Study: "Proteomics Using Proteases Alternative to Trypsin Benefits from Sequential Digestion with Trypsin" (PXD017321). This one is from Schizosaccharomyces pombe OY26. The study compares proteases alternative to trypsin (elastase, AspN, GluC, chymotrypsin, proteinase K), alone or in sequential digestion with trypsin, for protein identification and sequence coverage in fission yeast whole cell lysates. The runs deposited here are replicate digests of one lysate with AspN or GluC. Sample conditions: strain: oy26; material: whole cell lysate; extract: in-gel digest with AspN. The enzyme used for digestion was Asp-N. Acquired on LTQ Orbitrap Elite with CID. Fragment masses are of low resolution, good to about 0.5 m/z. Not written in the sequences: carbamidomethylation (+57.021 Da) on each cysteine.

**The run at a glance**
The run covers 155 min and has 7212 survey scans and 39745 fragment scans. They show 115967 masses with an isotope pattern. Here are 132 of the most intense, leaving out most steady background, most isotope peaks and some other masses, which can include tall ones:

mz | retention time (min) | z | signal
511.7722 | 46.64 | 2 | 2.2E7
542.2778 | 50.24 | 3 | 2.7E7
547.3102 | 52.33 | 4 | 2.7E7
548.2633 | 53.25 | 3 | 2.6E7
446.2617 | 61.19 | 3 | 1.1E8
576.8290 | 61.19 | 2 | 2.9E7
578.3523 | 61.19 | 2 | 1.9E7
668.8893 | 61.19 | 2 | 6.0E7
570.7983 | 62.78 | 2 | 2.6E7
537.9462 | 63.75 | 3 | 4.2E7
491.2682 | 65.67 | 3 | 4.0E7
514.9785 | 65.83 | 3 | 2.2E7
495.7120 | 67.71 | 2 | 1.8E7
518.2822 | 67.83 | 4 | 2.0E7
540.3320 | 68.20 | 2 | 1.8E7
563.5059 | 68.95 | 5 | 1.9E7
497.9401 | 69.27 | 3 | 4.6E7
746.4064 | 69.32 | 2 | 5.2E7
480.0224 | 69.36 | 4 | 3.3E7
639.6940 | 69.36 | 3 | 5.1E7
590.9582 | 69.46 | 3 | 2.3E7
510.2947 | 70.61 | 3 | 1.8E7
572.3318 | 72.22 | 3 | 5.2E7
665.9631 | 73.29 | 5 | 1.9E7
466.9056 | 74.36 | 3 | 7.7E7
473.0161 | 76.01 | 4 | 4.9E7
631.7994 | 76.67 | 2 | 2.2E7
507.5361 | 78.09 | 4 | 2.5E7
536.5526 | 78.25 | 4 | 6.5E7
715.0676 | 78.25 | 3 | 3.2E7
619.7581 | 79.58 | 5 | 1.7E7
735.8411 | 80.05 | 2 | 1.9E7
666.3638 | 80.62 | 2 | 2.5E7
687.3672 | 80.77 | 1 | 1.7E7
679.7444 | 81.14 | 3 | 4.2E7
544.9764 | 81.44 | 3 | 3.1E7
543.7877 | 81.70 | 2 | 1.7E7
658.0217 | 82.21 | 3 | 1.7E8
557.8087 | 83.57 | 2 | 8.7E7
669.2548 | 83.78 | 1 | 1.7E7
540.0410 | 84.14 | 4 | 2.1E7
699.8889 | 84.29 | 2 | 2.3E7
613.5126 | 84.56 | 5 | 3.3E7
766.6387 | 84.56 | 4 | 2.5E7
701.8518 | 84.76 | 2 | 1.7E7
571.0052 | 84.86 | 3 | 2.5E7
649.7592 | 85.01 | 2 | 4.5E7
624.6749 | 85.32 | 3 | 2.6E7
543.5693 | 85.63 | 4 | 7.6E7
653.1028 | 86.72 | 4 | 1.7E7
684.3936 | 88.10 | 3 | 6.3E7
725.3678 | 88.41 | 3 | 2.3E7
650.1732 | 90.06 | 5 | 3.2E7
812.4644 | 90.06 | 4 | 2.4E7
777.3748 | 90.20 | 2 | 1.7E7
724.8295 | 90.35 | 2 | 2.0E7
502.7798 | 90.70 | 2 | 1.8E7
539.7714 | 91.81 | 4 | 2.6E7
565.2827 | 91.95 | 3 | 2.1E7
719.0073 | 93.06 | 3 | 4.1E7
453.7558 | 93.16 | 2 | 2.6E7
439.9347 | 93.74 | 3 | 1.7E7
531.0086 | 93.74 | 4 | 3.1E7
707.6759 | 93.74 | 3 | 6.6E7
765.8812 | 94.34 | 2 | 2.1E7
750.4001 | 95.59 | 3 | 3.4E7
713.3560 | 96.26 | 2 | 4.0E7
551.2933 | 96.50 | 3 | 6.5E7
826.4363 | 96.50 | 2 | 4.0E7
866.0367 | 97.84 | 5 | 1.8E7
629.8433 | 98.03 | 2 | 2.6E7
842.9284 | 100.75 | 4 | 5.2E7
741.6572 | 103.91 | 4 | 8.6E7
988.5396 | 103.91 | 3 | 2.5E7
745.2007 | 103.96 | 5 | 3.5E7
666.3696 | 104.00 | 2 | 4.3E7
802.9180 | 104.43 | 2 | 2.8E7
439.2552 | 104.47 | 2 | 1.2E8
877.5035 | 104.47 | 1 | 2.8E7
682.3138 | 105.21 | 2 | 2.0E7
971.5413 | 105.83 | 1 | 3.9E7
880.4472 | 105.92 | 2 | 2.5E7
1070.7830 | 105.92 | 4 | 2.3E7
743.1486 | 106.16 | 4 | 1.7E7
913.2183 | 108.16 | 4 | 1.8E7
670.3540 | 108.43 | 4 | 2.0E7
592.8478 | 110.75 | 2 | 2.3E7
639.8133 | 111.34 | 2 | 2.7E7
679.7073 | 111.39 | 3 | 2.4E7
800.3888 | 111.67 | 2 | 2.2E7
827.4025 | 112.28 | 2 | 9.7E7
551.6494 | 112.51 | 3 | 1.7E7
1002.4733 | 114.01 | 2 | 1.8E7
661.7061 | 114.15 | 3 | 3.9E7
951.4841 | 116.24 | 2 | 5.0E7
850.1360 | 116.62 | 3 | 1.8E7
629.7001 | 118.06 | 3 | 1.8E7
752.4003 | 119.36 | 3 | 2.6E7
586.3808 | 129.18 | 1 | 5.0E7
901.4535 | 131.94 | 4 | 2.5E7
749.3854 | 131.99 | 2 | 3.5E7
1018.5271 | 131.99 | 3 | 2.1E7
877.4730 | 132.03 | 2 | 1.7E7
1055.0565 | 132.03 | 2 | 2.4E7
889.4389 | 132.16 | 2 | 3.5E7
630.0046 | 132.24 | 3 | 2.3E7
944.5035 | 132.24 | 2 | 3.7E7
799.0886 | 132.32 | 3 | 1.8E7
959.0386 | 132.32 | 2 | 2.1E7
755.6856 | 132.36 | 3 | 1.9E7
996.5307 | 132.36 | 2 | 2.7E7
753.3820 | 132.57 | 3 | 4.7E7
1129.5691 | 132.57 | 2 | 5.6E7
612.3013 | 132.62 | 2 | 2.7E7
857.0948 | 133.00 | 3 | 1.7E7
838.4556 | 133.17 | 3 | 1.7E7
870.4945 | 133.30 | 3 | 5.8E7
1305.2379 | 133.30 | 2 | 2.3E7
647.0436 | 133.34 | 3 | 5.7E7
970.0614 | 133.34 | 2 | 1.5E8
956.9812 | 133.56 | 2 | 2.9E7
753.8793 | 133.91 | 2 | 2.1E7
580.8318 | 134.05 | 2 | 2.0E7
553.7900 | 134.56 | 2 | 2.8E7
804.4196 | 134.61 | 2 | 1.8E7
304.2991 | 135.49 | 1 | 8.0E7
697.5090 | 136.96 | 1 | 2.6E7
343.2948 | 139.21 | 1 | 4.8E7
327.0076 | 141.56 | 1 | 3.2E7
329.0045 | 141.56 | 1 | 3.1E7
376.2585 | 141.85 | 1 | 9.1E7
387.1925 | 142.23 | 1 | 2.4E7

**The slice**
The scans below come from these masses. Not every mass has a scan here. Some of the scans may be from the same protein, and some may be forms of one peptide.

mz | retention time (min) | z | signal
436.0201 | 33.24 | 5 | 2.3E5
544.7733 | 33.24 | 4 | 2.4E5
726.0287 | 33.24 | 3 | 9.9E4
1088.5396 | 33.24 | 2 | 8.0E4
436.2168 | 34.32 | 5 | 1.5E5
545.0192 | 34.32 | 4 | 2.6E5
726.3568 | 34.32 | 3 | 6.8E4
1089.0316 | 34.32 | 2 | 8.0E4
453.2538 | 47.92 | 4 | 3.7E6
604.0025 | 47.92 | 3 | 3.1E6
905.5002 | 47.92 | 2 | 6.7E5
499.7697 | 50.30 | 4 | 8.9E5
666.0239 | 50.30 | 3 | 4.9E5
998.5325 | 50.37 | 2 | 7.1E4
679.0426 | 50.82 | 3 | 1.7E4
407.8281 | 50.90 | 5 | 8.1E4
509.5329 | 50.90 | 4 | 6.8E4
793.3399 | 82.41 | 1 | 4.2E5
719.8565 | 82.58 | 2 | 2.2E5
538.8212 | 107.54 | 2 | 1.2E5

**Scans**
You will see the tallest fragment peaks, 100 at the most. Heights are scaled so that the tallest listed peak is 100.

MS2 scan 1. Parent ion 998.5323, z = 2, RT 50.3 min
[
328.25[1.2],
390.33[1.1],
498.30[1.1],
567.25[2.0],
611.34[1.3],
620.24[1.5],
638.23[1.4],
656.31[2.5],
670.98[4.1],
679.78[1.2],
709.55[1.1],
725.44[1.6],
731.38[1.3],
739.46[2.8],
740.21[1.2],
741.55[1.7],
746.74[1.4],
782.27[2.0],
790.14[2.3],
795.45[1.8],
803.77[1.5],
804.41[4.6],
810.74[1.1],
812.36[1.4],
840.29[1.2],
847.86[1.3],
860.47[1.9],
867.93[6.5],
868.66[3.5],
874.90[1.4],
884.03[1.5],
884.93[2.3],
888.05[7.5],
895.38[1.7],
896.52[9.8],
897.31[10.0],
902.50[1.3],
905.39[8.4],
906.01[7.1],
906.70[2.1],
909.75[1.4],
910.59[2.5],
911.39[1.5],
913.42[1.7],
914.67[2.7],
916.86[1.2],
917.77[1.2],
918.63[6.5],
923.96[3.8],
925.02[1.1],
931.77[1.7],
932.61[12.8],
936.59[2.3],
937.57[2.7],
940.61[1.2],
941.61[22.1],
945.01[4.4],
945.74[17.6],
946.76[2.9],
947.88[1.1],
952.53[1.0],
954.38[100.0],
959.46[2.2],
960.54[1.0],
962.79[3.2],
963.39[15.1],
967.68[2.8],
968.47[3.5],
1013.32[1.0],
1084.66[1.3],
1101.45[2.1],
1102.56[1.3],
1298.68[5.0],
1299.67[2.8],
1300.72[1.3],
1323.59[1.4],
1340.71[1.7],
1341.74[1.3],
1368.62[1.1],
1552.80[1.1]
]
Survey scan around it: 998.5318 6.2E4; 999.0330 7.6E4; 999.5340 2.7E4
Best candidate: DLVVALQRTSTRHEKGDA
Estimated confidence: almost certain
Peak annotations:
y6 656.31
b12++ 670.98
b7 739.46
b16++ or y8-NH3 896.52
b17++ 954.38
y10 1101.45
y10 isotope 1102.56

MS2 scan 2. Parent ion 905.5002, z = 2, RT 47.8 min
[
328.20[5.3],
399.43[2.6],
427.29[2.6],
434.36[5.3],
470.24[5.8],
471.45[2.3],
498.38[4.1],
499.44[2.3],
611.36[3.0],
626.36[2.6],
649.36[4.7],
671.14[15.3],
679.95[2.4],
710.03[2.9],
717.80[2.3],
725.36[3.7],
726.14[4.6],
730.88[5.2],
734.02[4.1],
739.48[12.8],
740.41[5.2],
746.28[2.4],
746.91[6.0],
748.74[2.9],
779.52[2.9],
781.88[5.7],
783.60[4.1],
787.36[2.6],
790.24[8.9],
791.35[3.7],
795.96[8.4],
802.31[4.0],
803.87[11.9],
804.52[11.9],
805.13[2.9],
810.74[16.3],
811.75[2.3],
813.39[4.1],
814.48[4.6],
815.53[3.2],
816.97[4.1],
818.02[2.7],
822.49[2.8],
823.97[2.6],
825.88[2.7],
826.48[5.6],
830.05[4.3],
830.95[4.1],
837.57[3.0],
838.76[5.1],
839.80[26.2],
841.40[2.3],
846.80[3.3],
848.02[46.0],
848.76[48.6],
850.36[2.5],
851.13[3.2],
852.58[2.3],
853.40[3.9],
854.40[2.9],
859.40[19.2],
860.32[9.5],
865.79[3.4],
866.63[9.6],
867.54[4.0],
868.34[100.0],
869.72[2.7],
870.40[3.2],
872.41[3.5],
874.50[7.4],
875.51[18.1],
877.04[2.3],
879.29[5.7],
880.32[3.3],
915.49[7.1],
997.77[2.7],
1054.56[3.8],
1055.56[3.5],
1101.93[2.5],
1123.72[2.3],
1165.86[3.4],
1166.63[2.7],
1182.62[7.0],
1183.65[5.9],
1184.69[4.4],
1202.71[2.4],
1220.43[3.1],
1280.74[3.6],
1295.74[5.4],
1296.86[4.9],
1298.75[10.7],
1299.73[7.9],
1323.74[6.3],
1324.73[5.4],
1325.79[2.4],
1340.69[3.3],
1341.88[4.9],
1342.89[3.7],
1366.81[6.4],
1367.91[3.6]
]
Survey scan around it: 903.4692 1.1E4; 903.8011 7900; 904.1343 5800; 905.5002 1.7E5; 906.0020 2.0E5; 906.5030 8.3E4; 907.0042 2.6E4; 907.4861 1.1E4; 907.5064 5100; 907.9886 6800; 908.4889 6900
Compared with scan 1, the neutral mass is about 186.06 Da lighter. Shared peaks include that scan's b7 and b12++. Shifted by that mass: that scan's y10 to 915.49 (y8 here).
Best candidate: DLVVALQRTSTRHEKG
Estimated confidence: almost certain
Peak annotations:
b3 328.20
b4 427.29
b5 498.38
b6 611.36
y5 626.36
b12++ 671.14
b7 739.48
b7 isotope 740.41
b14++ 803.87
y7 814.48
y15++ 848.02
b15++ 868.34
y8 915.49
y9-NH3 1054.56
y10-NH3 1182.62
y10-NH3 isotope 1183.65
y11-NH3 1295.74
y11-NH3 isotope 1296.86
b12-NH3 1323.74
b12-NH3 isotope 1324.73
b12 1340.69

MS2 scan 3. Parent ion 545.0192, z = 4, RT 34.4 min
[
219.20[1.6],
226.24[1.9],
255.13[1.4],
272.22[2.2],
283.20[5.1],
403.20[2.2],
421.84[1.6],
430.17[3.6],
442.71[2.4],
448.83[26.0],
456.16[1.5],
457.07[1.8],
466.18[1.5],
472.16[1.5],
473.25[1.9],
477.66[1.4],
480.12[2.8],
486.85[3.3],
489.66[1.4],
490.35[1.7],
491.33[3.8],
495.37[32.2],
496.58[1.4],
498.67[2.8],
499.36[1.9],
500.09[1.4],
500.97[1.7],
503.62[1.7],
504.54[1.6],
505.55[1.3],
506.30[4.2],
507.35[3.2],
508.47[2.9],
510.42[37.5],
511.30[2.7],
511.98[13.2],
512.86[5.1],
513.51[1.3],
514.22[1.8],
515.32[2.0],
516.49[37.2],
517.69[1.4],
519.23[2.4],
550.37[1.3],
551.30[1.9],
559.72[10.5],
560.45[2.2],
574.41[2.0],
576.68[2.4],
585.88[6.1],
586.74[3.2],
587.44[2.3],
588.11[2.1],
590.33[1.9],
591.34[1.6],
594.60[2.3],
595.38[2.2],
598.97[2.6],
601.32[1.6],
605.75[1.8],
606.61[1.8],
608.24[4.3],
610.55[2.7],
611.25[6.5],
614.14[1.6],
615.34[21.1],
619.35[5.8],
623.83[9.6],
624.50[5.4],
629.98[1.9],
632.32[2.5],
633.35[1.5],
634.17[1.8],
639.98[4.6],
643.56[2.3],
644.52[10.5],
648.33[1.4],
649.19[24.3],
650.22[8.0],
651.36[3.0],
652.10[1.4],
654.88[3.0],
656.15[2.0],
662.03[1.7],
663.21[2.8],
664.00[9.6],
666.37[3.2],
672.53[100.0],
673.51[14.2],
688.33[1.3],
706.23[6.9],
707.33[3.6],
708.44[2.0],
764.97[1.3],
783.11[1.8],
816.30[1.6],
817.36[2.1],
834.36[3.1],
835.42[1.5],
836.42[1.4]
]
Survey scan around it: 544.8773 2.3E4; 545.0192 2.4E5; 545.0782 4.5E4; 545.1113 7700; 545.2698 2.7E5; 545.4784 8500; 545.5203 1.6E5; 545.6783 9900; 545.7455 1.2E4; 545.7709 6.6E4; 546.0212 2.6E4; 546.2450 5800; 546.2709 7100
Best candidate: DRMMN[Deamidated]GKPKESRNQRSIE
Estimated confidence: almost certain
Peak annotations:
b2 272.22
b3 403.20
y11+++ 448.83
y8++ 495.37
y13+++ 510.42
y9++ 559.72
y10++ 623.83
y5 632.32
b5 649.19
b5 isotope 650.22
y11++ 672.53
b6 706.23
b6 isotope 707.33
b7 834.36
b7 isotope 835.42

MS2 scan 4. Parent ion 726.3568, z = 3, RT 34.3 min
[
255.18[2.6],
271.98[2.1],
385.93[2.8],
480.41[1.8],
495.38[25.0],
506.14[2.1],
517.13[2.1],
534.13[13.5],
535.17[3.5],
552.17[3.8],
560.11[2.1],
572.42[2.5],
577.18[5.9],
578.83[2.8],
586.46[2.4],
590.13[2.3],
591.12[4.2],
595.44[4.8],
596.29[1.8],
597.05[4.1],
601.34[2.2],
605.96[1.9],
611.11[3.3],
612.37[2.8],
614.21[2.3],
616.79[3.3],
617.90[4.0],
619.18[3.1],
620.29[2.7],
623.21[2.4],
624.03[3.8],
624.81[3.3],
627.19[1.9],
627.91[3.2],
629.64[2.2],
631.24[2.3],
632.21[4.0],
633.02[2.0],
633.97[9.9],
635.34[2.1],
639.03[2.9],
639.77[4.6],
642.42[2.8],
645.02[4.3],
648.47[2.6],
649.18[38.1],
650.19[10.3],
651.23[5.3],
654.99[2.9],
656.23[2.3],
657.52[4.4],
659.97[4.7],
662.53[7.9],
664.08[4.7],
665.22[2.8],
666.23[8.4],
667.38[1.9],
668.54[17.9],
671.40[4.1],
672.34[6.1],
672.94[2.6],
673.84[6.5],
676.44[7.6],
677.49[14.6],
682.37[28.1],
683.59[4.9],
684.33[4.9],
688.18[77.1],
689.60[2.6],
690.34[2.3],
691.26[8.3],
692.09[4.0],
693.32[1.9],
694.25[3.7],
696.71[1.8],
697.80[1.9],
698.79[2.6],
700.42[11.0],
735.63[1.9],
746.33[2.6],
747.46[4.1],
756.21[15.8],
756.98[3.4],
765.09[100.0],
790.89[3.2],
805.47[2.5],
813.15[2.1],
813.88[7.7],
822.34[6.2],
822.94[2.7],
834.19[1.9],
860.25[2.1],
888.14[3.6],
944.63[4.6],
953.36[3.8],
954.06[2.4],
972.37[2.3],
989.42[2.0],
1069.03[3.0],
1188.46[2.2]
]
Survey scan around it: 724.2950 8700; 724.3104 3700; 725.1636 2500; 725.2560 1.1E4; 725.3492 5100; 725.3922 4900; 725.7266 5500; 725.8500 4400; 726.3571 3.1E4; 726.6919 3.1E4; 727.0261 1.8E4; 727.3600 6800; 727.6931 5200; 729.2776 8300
Best candidate: DRMMN[Deamidated]GKPKESRNQRSIE
Estimated confidence: almost certain
Peak annotations:
y8++ 495.38
b4 534.13
b4 isotope 535.17
b16-H2O+++ or b16-NH3+++ 633.97
b5 649.18
b5 isotope 650.19
b17+++ 677.49
y17-H2O+++ or y17-NH3+++ 682.37
y17+++ or b6-H2O 688.18
y6 746.33
y13-H2O++ 756.21
y13++ 765.09
b10 1188.46

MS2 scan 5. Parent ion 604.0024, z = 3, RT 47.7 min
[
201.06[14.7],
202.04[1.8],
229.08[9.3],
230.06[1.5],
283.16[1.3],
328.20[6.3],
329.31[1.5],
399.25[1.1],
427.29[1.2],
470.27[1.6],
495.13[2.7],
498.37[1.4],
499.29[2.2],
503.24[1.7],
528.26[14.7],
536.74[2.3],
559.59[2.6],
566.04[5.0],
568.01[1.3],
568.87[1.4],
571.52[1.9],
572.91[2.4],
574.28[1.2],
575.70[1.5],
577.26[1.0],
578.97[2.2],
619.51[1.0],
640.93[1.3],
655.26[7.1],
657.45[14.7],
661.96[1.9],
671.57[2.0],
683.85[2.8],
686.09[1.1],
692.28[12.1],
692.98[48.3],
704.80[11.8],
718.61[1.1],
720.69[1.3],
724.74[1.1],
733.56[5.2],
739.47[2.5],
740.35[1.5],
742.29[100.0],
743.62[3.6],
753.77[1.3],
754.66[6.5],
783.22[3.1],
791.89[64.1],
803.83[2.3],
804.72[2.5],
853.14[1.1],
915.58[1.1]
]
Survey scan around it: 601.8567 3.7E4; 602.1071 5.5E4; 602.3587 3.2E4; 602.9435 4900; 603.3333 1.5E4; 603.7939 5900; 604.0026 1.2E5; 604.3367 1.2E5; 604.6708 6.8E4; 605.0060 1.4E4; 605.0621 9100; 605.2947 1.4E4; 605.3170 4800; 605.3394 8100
Best candidate: DLVVALQRTSTRHEKG
Estimated confidence: almost certain
Peak annotations:
a2 201.06
b2 229.08
b3 328.20
y13+++ 495.13
y14+++ 528.26
y12++ 692.28
y13++ 742.29
y14++ 791.89
b14++ 803.83

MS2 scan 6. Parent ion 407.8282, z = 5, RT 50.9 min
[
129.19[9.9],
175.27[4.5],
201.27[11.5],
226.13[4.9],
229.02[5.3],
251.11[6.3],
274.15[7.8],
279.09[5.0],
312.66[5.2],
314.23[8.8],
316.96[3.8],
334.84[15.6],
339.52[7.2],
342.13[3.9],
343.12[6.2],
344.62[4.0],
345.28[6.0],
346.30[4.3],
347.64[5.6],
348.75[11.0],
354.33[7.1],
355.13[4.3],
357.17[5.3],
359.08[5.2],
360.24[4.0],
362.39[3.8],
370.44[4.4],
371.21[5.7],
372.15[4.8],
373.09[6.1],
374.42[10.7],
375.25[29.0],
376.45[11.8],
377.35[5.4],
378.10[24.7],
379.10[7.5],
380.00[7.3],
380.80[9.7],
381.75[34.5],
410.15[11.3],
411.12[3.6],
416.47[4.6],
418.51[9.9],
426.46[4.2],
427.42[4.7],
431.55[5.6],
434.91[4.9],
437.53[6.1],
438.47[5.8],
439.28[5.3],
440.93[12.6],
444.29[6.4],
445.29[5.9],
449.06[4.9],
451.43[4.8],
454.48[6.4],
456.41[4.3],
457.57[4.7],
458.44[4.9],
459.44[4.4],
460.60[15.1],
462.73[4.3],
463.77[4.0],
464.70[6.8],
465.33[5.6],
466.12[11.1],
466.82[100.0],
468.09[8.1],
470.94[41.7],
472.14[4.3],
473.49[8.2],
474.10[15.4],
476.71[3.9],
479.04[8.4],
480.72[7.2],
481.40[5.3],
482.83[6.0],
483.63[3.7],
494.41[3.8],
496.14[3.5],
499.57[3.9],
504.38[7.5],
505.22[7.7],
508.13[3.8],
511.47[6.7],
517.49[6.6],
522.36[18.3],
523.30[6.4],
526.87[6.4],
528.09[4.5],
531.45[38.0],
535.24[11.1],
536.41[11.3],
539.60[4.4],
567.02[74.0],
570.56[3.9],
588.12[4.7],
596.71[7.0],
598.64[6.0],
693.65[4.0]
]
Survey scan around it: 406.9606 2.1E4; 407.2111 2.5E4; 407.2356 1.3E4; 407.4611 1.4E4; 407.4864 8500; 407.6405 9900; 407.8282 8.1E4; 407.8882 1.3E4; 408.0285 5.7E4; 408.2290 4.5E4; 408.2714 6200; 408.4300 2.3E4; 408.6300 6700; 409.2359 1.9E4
Best candidate: DKKNMVKNLEQGKFTVR
Estimated confidence: almost certain
Peak annotations:
y2 274.15
y3 375.25
y7++ 418.51
y11+++ 440.93
b8-H2O++ 470.94
y4 522.36
y4 isotope 523.30
b9++ 536.41

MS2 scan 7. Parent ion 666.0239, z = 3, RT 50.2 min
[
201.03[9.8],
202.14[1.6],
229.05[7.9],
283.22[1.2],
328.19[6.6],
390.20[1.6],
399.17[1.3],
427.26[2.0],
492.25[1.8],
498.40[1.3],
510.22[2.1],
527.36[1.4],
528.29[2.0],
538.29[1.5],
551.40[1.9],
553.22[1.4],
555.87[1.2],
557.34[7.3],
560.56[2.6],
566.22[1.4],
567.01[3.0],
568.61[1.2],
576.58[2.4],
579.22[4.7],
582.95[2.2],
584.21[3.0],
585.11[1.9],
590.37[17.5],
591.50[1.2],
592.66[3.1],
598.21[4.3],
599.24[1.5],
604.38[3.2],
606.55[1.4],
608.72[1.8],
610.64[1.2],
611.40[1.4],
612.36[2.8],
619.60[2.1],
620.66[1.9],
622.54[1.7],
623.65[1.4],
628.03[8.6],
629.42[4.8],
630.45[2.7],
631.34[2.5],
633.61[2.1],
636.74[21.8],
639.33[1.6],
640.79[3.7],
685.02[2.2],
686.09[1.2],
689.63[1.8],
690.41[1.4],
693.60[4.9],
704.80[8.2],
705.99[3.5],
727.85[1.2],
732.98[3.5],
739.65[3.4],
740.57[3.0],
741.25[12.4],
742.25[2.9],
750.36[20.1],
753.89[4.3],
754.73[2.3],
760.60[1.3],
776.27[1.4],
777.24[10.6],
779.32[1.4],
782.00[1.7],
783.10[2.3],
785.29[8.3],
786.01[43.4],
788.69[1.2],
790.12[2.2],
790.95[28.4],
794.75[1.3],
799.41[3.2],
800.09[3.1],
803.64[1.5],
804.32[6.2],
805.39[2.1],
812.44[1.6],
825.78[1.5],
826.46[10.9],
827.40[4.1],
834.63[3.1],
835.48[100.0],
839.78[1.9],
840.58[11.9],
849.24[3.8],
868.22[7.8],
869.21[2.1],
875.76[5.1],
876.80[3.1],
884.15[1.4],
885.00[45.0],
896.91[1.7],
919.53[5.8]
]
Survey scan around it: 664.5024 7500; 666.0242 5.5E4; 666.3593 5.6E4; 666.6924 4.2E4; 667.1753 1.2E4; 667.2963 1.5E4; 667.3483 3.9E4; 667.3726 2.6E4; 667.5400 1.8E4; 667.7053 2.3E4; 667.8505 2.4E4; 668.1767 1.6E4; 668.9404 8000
Against scan 5, the neutral mass is about 186.06 Da heavier. Recurring here: that scan's b2 and b3. Shifted by that mass, divided by the ion's charge: that scan's y12++ to 785.29 (y14++ here), y14+++ to 590.37 (y16+++ here).
Best candidate: DLVVALQRTSTRHEKGDA
Estimated confidence: almost certain
Peak annotations:
a2 201.03
b2 229.05
b3 328.19
y16+++ 590.37
y17+++ 628.03
y11++ 629.42
b17+++ 636.74
y13-H2O++ or y13-NH3++ 741.25
y13++ 750.36
y14++ 785.29

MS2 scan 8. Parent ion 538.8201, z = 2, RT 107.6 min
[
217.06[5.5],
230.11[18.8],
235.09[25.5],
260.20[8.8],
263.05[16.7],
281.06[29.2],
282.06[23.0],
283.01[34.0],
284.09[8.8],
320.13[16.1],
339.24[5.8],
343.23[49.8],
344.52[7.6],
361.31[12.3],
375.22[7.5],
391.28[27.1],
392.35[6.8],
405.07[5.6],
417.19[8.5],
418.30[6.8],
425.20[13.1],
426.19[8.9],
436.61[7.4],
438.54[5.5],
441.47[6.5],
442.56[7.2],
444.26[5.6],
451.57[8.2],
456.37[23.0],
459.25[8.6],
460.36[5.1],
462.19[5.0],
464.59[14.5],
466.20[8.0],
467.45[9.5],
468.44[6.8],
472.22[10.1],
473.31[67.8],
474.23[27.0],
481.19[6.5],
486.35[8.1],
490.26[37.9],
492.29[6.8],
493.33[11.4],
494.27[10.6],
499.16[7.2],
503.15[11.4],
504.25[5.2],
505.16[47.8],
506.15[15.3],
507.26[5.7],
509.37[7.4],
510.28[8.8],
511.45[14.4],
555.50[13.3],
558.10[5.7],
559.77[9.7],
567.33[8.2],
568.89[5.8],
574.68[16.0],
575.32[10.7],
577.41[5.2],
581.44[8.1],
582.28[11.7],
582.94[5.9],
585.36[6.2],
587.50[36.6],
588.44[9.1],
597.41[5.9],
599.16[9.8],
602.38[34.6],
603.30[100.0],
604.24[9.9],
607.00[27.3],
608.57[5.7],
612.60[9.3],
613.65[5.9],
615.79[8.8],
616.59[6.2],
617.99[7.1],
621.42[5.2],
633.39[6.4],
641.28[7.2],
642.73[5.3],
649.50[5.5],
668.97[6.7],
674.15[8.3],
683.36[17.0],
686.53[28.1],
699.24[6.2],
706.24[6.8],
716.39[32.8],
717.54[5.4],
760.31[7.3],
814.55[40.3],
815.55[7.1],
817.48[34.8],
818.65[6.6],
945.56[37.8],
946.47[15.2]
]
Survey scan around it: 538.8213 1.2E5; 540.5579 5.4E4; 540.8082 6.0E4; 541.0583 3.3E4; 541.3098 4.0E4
Best candidate: DFGAVIITKL
Estimated confidence: almost certain
Peak annotations:
a2 235.09
y2 260.20
b2 263.05
b3 320.13
y3 361.31
b4 391.28
b4 isotope 392.35
y4-H2O 456.37
b5-H2O 472.22
b9++ 473.31
b5 490.26
b6-H2O 585.36
y5 587.50
y5 isotope 588.44
b6 603.30
b6 isotope 604.24
y6 686.53
b7 716.39
b7 isotope 717.54
y8 814.55
y8 isotope 815.55
b8 817.48
b8 isotope 818.65
b9 945.56
b9 isotope 946.47

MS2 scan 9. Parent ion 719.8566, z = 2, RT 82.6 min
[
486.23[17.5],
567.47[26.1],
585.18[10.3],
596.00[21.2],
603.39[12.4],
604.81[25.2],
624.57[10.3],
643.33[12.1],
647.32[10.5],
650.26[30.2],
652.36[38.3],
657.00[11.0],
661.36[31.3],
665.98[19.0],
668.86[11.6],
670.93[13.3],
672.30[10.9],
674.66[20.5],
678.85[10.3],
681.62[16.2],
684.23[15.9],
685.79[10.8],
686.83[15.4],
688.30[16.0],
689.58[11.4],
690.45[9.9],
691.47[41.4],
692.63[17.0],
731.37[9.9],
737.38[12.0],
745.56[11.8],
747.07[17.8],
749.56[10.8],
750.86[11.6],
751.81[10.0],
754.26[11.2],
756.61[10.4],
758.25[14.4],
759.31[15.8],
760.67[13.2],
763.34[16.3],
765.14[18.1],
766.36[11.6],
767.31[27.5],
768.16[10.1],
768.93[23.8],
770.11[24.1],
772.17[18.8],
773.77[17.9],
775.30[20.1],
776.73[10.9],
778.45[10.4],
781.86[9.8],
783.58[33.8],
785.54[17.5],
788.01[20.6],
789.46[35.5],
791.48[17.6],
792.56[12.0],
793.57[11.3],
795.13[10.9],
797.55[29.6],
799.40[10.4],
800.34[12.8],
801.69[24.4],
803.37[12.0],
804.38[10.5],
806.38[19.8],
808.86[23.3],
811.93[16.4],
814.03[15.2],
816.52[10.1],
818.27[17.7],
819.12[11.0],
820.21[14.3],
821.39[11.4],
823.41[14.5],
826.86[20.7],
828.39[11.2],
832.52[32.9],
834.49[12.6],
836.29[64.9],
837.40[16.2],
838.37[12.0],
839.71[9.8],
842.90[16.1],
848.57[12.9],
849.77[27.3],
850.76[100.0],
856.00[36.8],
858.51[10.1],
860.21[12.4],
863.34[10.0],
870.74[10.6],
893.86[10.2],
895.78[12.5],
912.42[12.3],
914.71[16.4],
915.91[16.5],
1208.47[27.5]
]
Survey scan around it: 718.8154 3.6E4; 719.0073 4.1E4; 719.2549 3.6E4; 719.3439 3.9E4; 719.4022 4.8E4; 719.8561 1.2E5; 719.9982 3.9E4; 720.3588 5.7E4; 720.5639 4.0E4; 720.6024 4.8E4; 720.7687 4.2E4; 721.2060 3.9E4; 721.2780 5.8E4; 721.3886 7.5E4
Best candidate: DFSKATSVNEELV
Estimated confidence: highly likely
Peak annotations:
y5 603.39
b6 650.26
b12++ 661.36
b7 737.38
y7 789.46
b8 836.29
b8 isotope 837.40
b11 1208.47

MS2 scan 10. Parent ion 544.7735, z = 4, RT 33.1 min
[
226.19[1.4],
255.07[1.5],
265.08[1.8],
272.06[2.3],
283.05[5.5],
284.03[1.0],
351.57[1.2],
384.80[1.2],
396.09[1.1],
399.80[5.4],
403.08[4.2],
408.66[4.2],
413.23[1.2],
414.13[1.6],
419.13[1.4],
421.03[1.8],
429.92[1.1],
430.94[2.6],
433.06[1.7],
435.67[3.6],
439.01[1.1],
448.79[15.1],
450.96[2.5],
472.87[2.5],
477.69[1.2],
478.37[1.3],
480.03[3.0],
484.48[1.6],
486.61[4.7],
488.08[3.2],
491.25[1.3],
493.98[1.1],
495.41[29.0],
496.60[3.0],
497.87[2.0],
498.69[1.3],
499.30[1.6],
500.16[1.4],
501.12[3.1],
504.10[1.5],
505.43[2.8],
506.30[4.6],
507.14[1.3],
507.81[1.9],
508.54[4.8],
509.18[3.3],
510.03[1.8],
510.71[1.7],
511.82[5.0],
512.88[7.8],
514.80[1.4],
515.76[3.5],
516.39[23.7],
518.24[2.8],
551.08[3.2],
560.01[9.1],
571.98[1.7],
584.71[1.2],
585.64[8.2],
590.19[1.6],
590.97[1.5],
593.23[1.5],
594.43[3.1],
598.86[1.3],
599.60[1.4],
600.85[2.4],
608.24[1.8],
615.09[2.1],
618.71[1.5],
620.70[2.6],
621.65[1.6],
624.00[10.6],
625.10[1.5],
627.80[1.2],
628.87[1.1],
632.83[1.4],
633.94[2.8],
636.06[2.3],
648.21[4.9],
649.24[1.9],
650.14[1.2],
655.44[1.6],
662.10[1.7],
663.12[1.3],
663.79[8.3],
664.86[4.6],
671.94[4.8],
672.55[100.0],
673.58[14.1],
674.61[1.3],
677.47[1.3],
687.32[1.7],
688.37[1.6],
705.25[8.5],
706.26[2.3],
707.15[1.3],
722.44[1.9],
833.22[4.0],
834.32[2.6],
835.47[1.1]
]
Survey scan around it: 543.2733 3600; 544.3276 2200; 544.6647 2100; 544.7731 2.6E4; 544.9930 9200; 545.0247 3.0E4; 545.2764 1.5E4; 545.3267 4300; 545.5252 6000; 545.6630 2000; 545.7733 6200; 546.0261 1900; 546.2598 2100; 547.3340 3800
Against scan 3, this peptide measures about 0.98 Da lighter. Shared peaks include scan 3's b2, b3, y8++, y9++, y10++, y11++ and y11+++.
Best candidate: DRMMNGKPKESRNQRSIE
Estimated confidence: almost certain
Peak annotations:
b2 272.06
b3 403.08
y11+++ 448.79
y8++ 495.41
y9++ 560.01
b10-H2O++ or b10-NH3++ 585.64
b10++ 594.43
y10++ 624.00
b5 648.21
b5 isotope 649.24
y11-NH3++ or y11-H2O++ 663.79
y11++ 672.55
b6 705.25
b6 isotope 706.26
b7 833.22
b7 isotope 834.32

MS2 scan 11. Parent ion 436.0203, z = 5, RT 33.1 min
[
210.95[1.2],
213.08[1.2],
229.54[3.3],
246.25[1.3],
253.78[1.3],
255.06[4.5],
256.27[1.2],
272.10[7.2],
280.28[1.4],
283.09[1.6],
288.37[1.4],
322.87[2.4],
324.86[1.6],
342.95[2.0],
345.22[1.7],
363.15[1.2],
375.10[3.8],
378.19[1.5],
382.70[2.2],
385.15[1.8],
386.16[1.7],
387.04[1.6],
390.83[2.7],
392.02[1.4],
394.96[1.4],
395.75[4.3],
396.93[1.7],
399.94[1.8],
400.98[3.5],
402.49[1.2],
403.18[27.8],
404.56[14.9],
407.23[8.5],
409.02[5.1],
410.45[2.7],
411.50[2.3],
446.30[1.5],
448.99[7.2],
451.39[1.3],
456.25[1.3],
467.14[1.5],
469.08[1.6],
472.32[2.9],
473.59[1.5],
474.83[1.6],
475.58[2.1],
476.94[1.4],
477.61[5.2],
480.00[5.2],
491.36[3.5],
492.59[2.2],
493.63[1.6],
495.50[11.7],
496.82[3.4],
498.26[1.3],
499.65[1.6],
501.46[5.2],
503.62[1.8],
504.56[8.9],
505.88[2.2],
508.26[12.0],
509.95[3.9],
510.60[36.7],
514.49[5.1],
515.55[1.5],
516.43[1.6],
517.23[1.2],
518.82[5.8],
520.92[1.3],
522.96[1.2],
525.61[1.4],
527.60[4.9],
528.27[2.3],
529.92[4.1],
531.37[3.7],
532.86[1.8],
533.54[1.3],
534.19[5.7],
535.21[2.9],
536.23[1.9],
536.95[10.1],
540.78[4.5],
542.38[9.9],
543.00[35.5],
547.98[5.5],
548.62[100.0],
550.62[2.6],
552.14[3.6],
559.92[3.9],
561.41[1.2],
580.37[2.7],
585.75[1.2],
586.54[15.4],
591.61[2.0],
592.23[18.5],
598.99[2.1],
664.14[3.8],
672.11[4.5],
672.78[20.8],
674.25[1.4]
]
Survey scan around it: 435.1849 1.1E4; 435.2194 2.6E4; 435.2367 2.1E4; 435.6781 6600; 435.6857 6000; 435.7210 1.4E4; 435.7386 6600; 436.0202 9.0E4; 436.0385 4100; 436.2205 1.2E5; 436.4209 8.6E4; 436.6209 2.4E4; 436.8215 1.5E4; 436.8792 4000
The same neutral mass as scan 10, at another charge and at about the same time. Recurring here: scan 10's b2, b3, y8++ and y11++.
Best candidate: DRMMNGKPKESRNQRSIE
Estimated confidence: almost certain
Peak annotations:
b2 272.10
b3 403.18
y8++ 495.50
y13+++ 510.60
b4 534.19
y14+++ 548.62
y15+++ 592.23
y11++ 672.78

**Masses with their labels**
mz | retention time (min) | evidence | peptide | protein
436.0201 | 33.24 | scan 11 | DRMMNGKPKESRNQRSIE | pma1
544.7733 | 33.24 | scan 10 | DRMMNGKPKESRNQRSIE | pma1
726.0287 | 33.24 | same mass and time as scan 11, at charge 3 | DRMMNGKPKESRNQRSIE | pma1
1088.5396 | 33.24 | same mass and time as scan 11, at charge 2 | DRMMNGKPKESRNQRSIE | pma1
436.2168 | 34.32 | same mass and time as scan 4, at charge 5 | DRMMN[Deamidated]GKPKESRNQRSIE | pma1
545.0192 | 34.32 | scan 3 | DRMMN[Deamidated]GKPKESRNQRSIE | pma1
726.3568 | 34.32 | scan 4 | DRMMN[Deamidated]GKPKESRNQRSIE | pma1
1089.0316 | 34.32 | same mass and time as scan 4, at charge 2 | DRMMN[Deamidated]GKPKESRNQRSIE | pma1
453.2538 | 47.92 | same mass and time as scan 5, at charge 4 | DLVVALQRTSTRHEKG | pma1
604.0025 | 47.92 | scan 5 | DLVVALQRTSTRHEKG | pma1
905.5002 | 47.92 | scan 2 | DLVVALQRTSTRHEKG | pma1
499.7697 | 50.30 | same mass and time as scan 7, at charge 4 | DLVVALQRTSTRHEKGDA | pma1
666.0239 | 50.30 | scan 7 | DLVVALQRTSTRHEKGDA | pma1
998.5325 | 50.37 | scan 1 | DLVVALQRTSTRHEKGDA | pma1
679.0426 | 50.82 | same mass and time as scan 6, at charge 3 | DKKNMVKNLEQGKFTVR | srp54
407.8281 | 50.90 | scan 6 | DKKNMVKNLEQGKFTVR | srp54
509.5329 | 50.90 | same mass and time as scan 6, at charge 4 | DKKNMVKNLEQGKFTVR | srp54
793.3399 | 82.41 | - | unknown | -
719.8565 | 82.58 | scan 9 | DFSKATSVNEELV | srp54
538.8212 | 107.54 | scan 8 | DFGAVIITKL | srp54

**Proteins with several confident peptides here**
- Scans 1, 2, 3, 4, 5, 7, 10 and 11: 3 peptides of Plasma membrane ATPase 1 (pma1, P09627). These scans cover residues 884-919 of its 919 residues.
- Scans 6, 8 and 9: 3 peptides of Signal recognition particle subunit SRP54 (srp54, P21565). These scans cover residues 16-28, 241-250 and 313-329 of its 522 residues.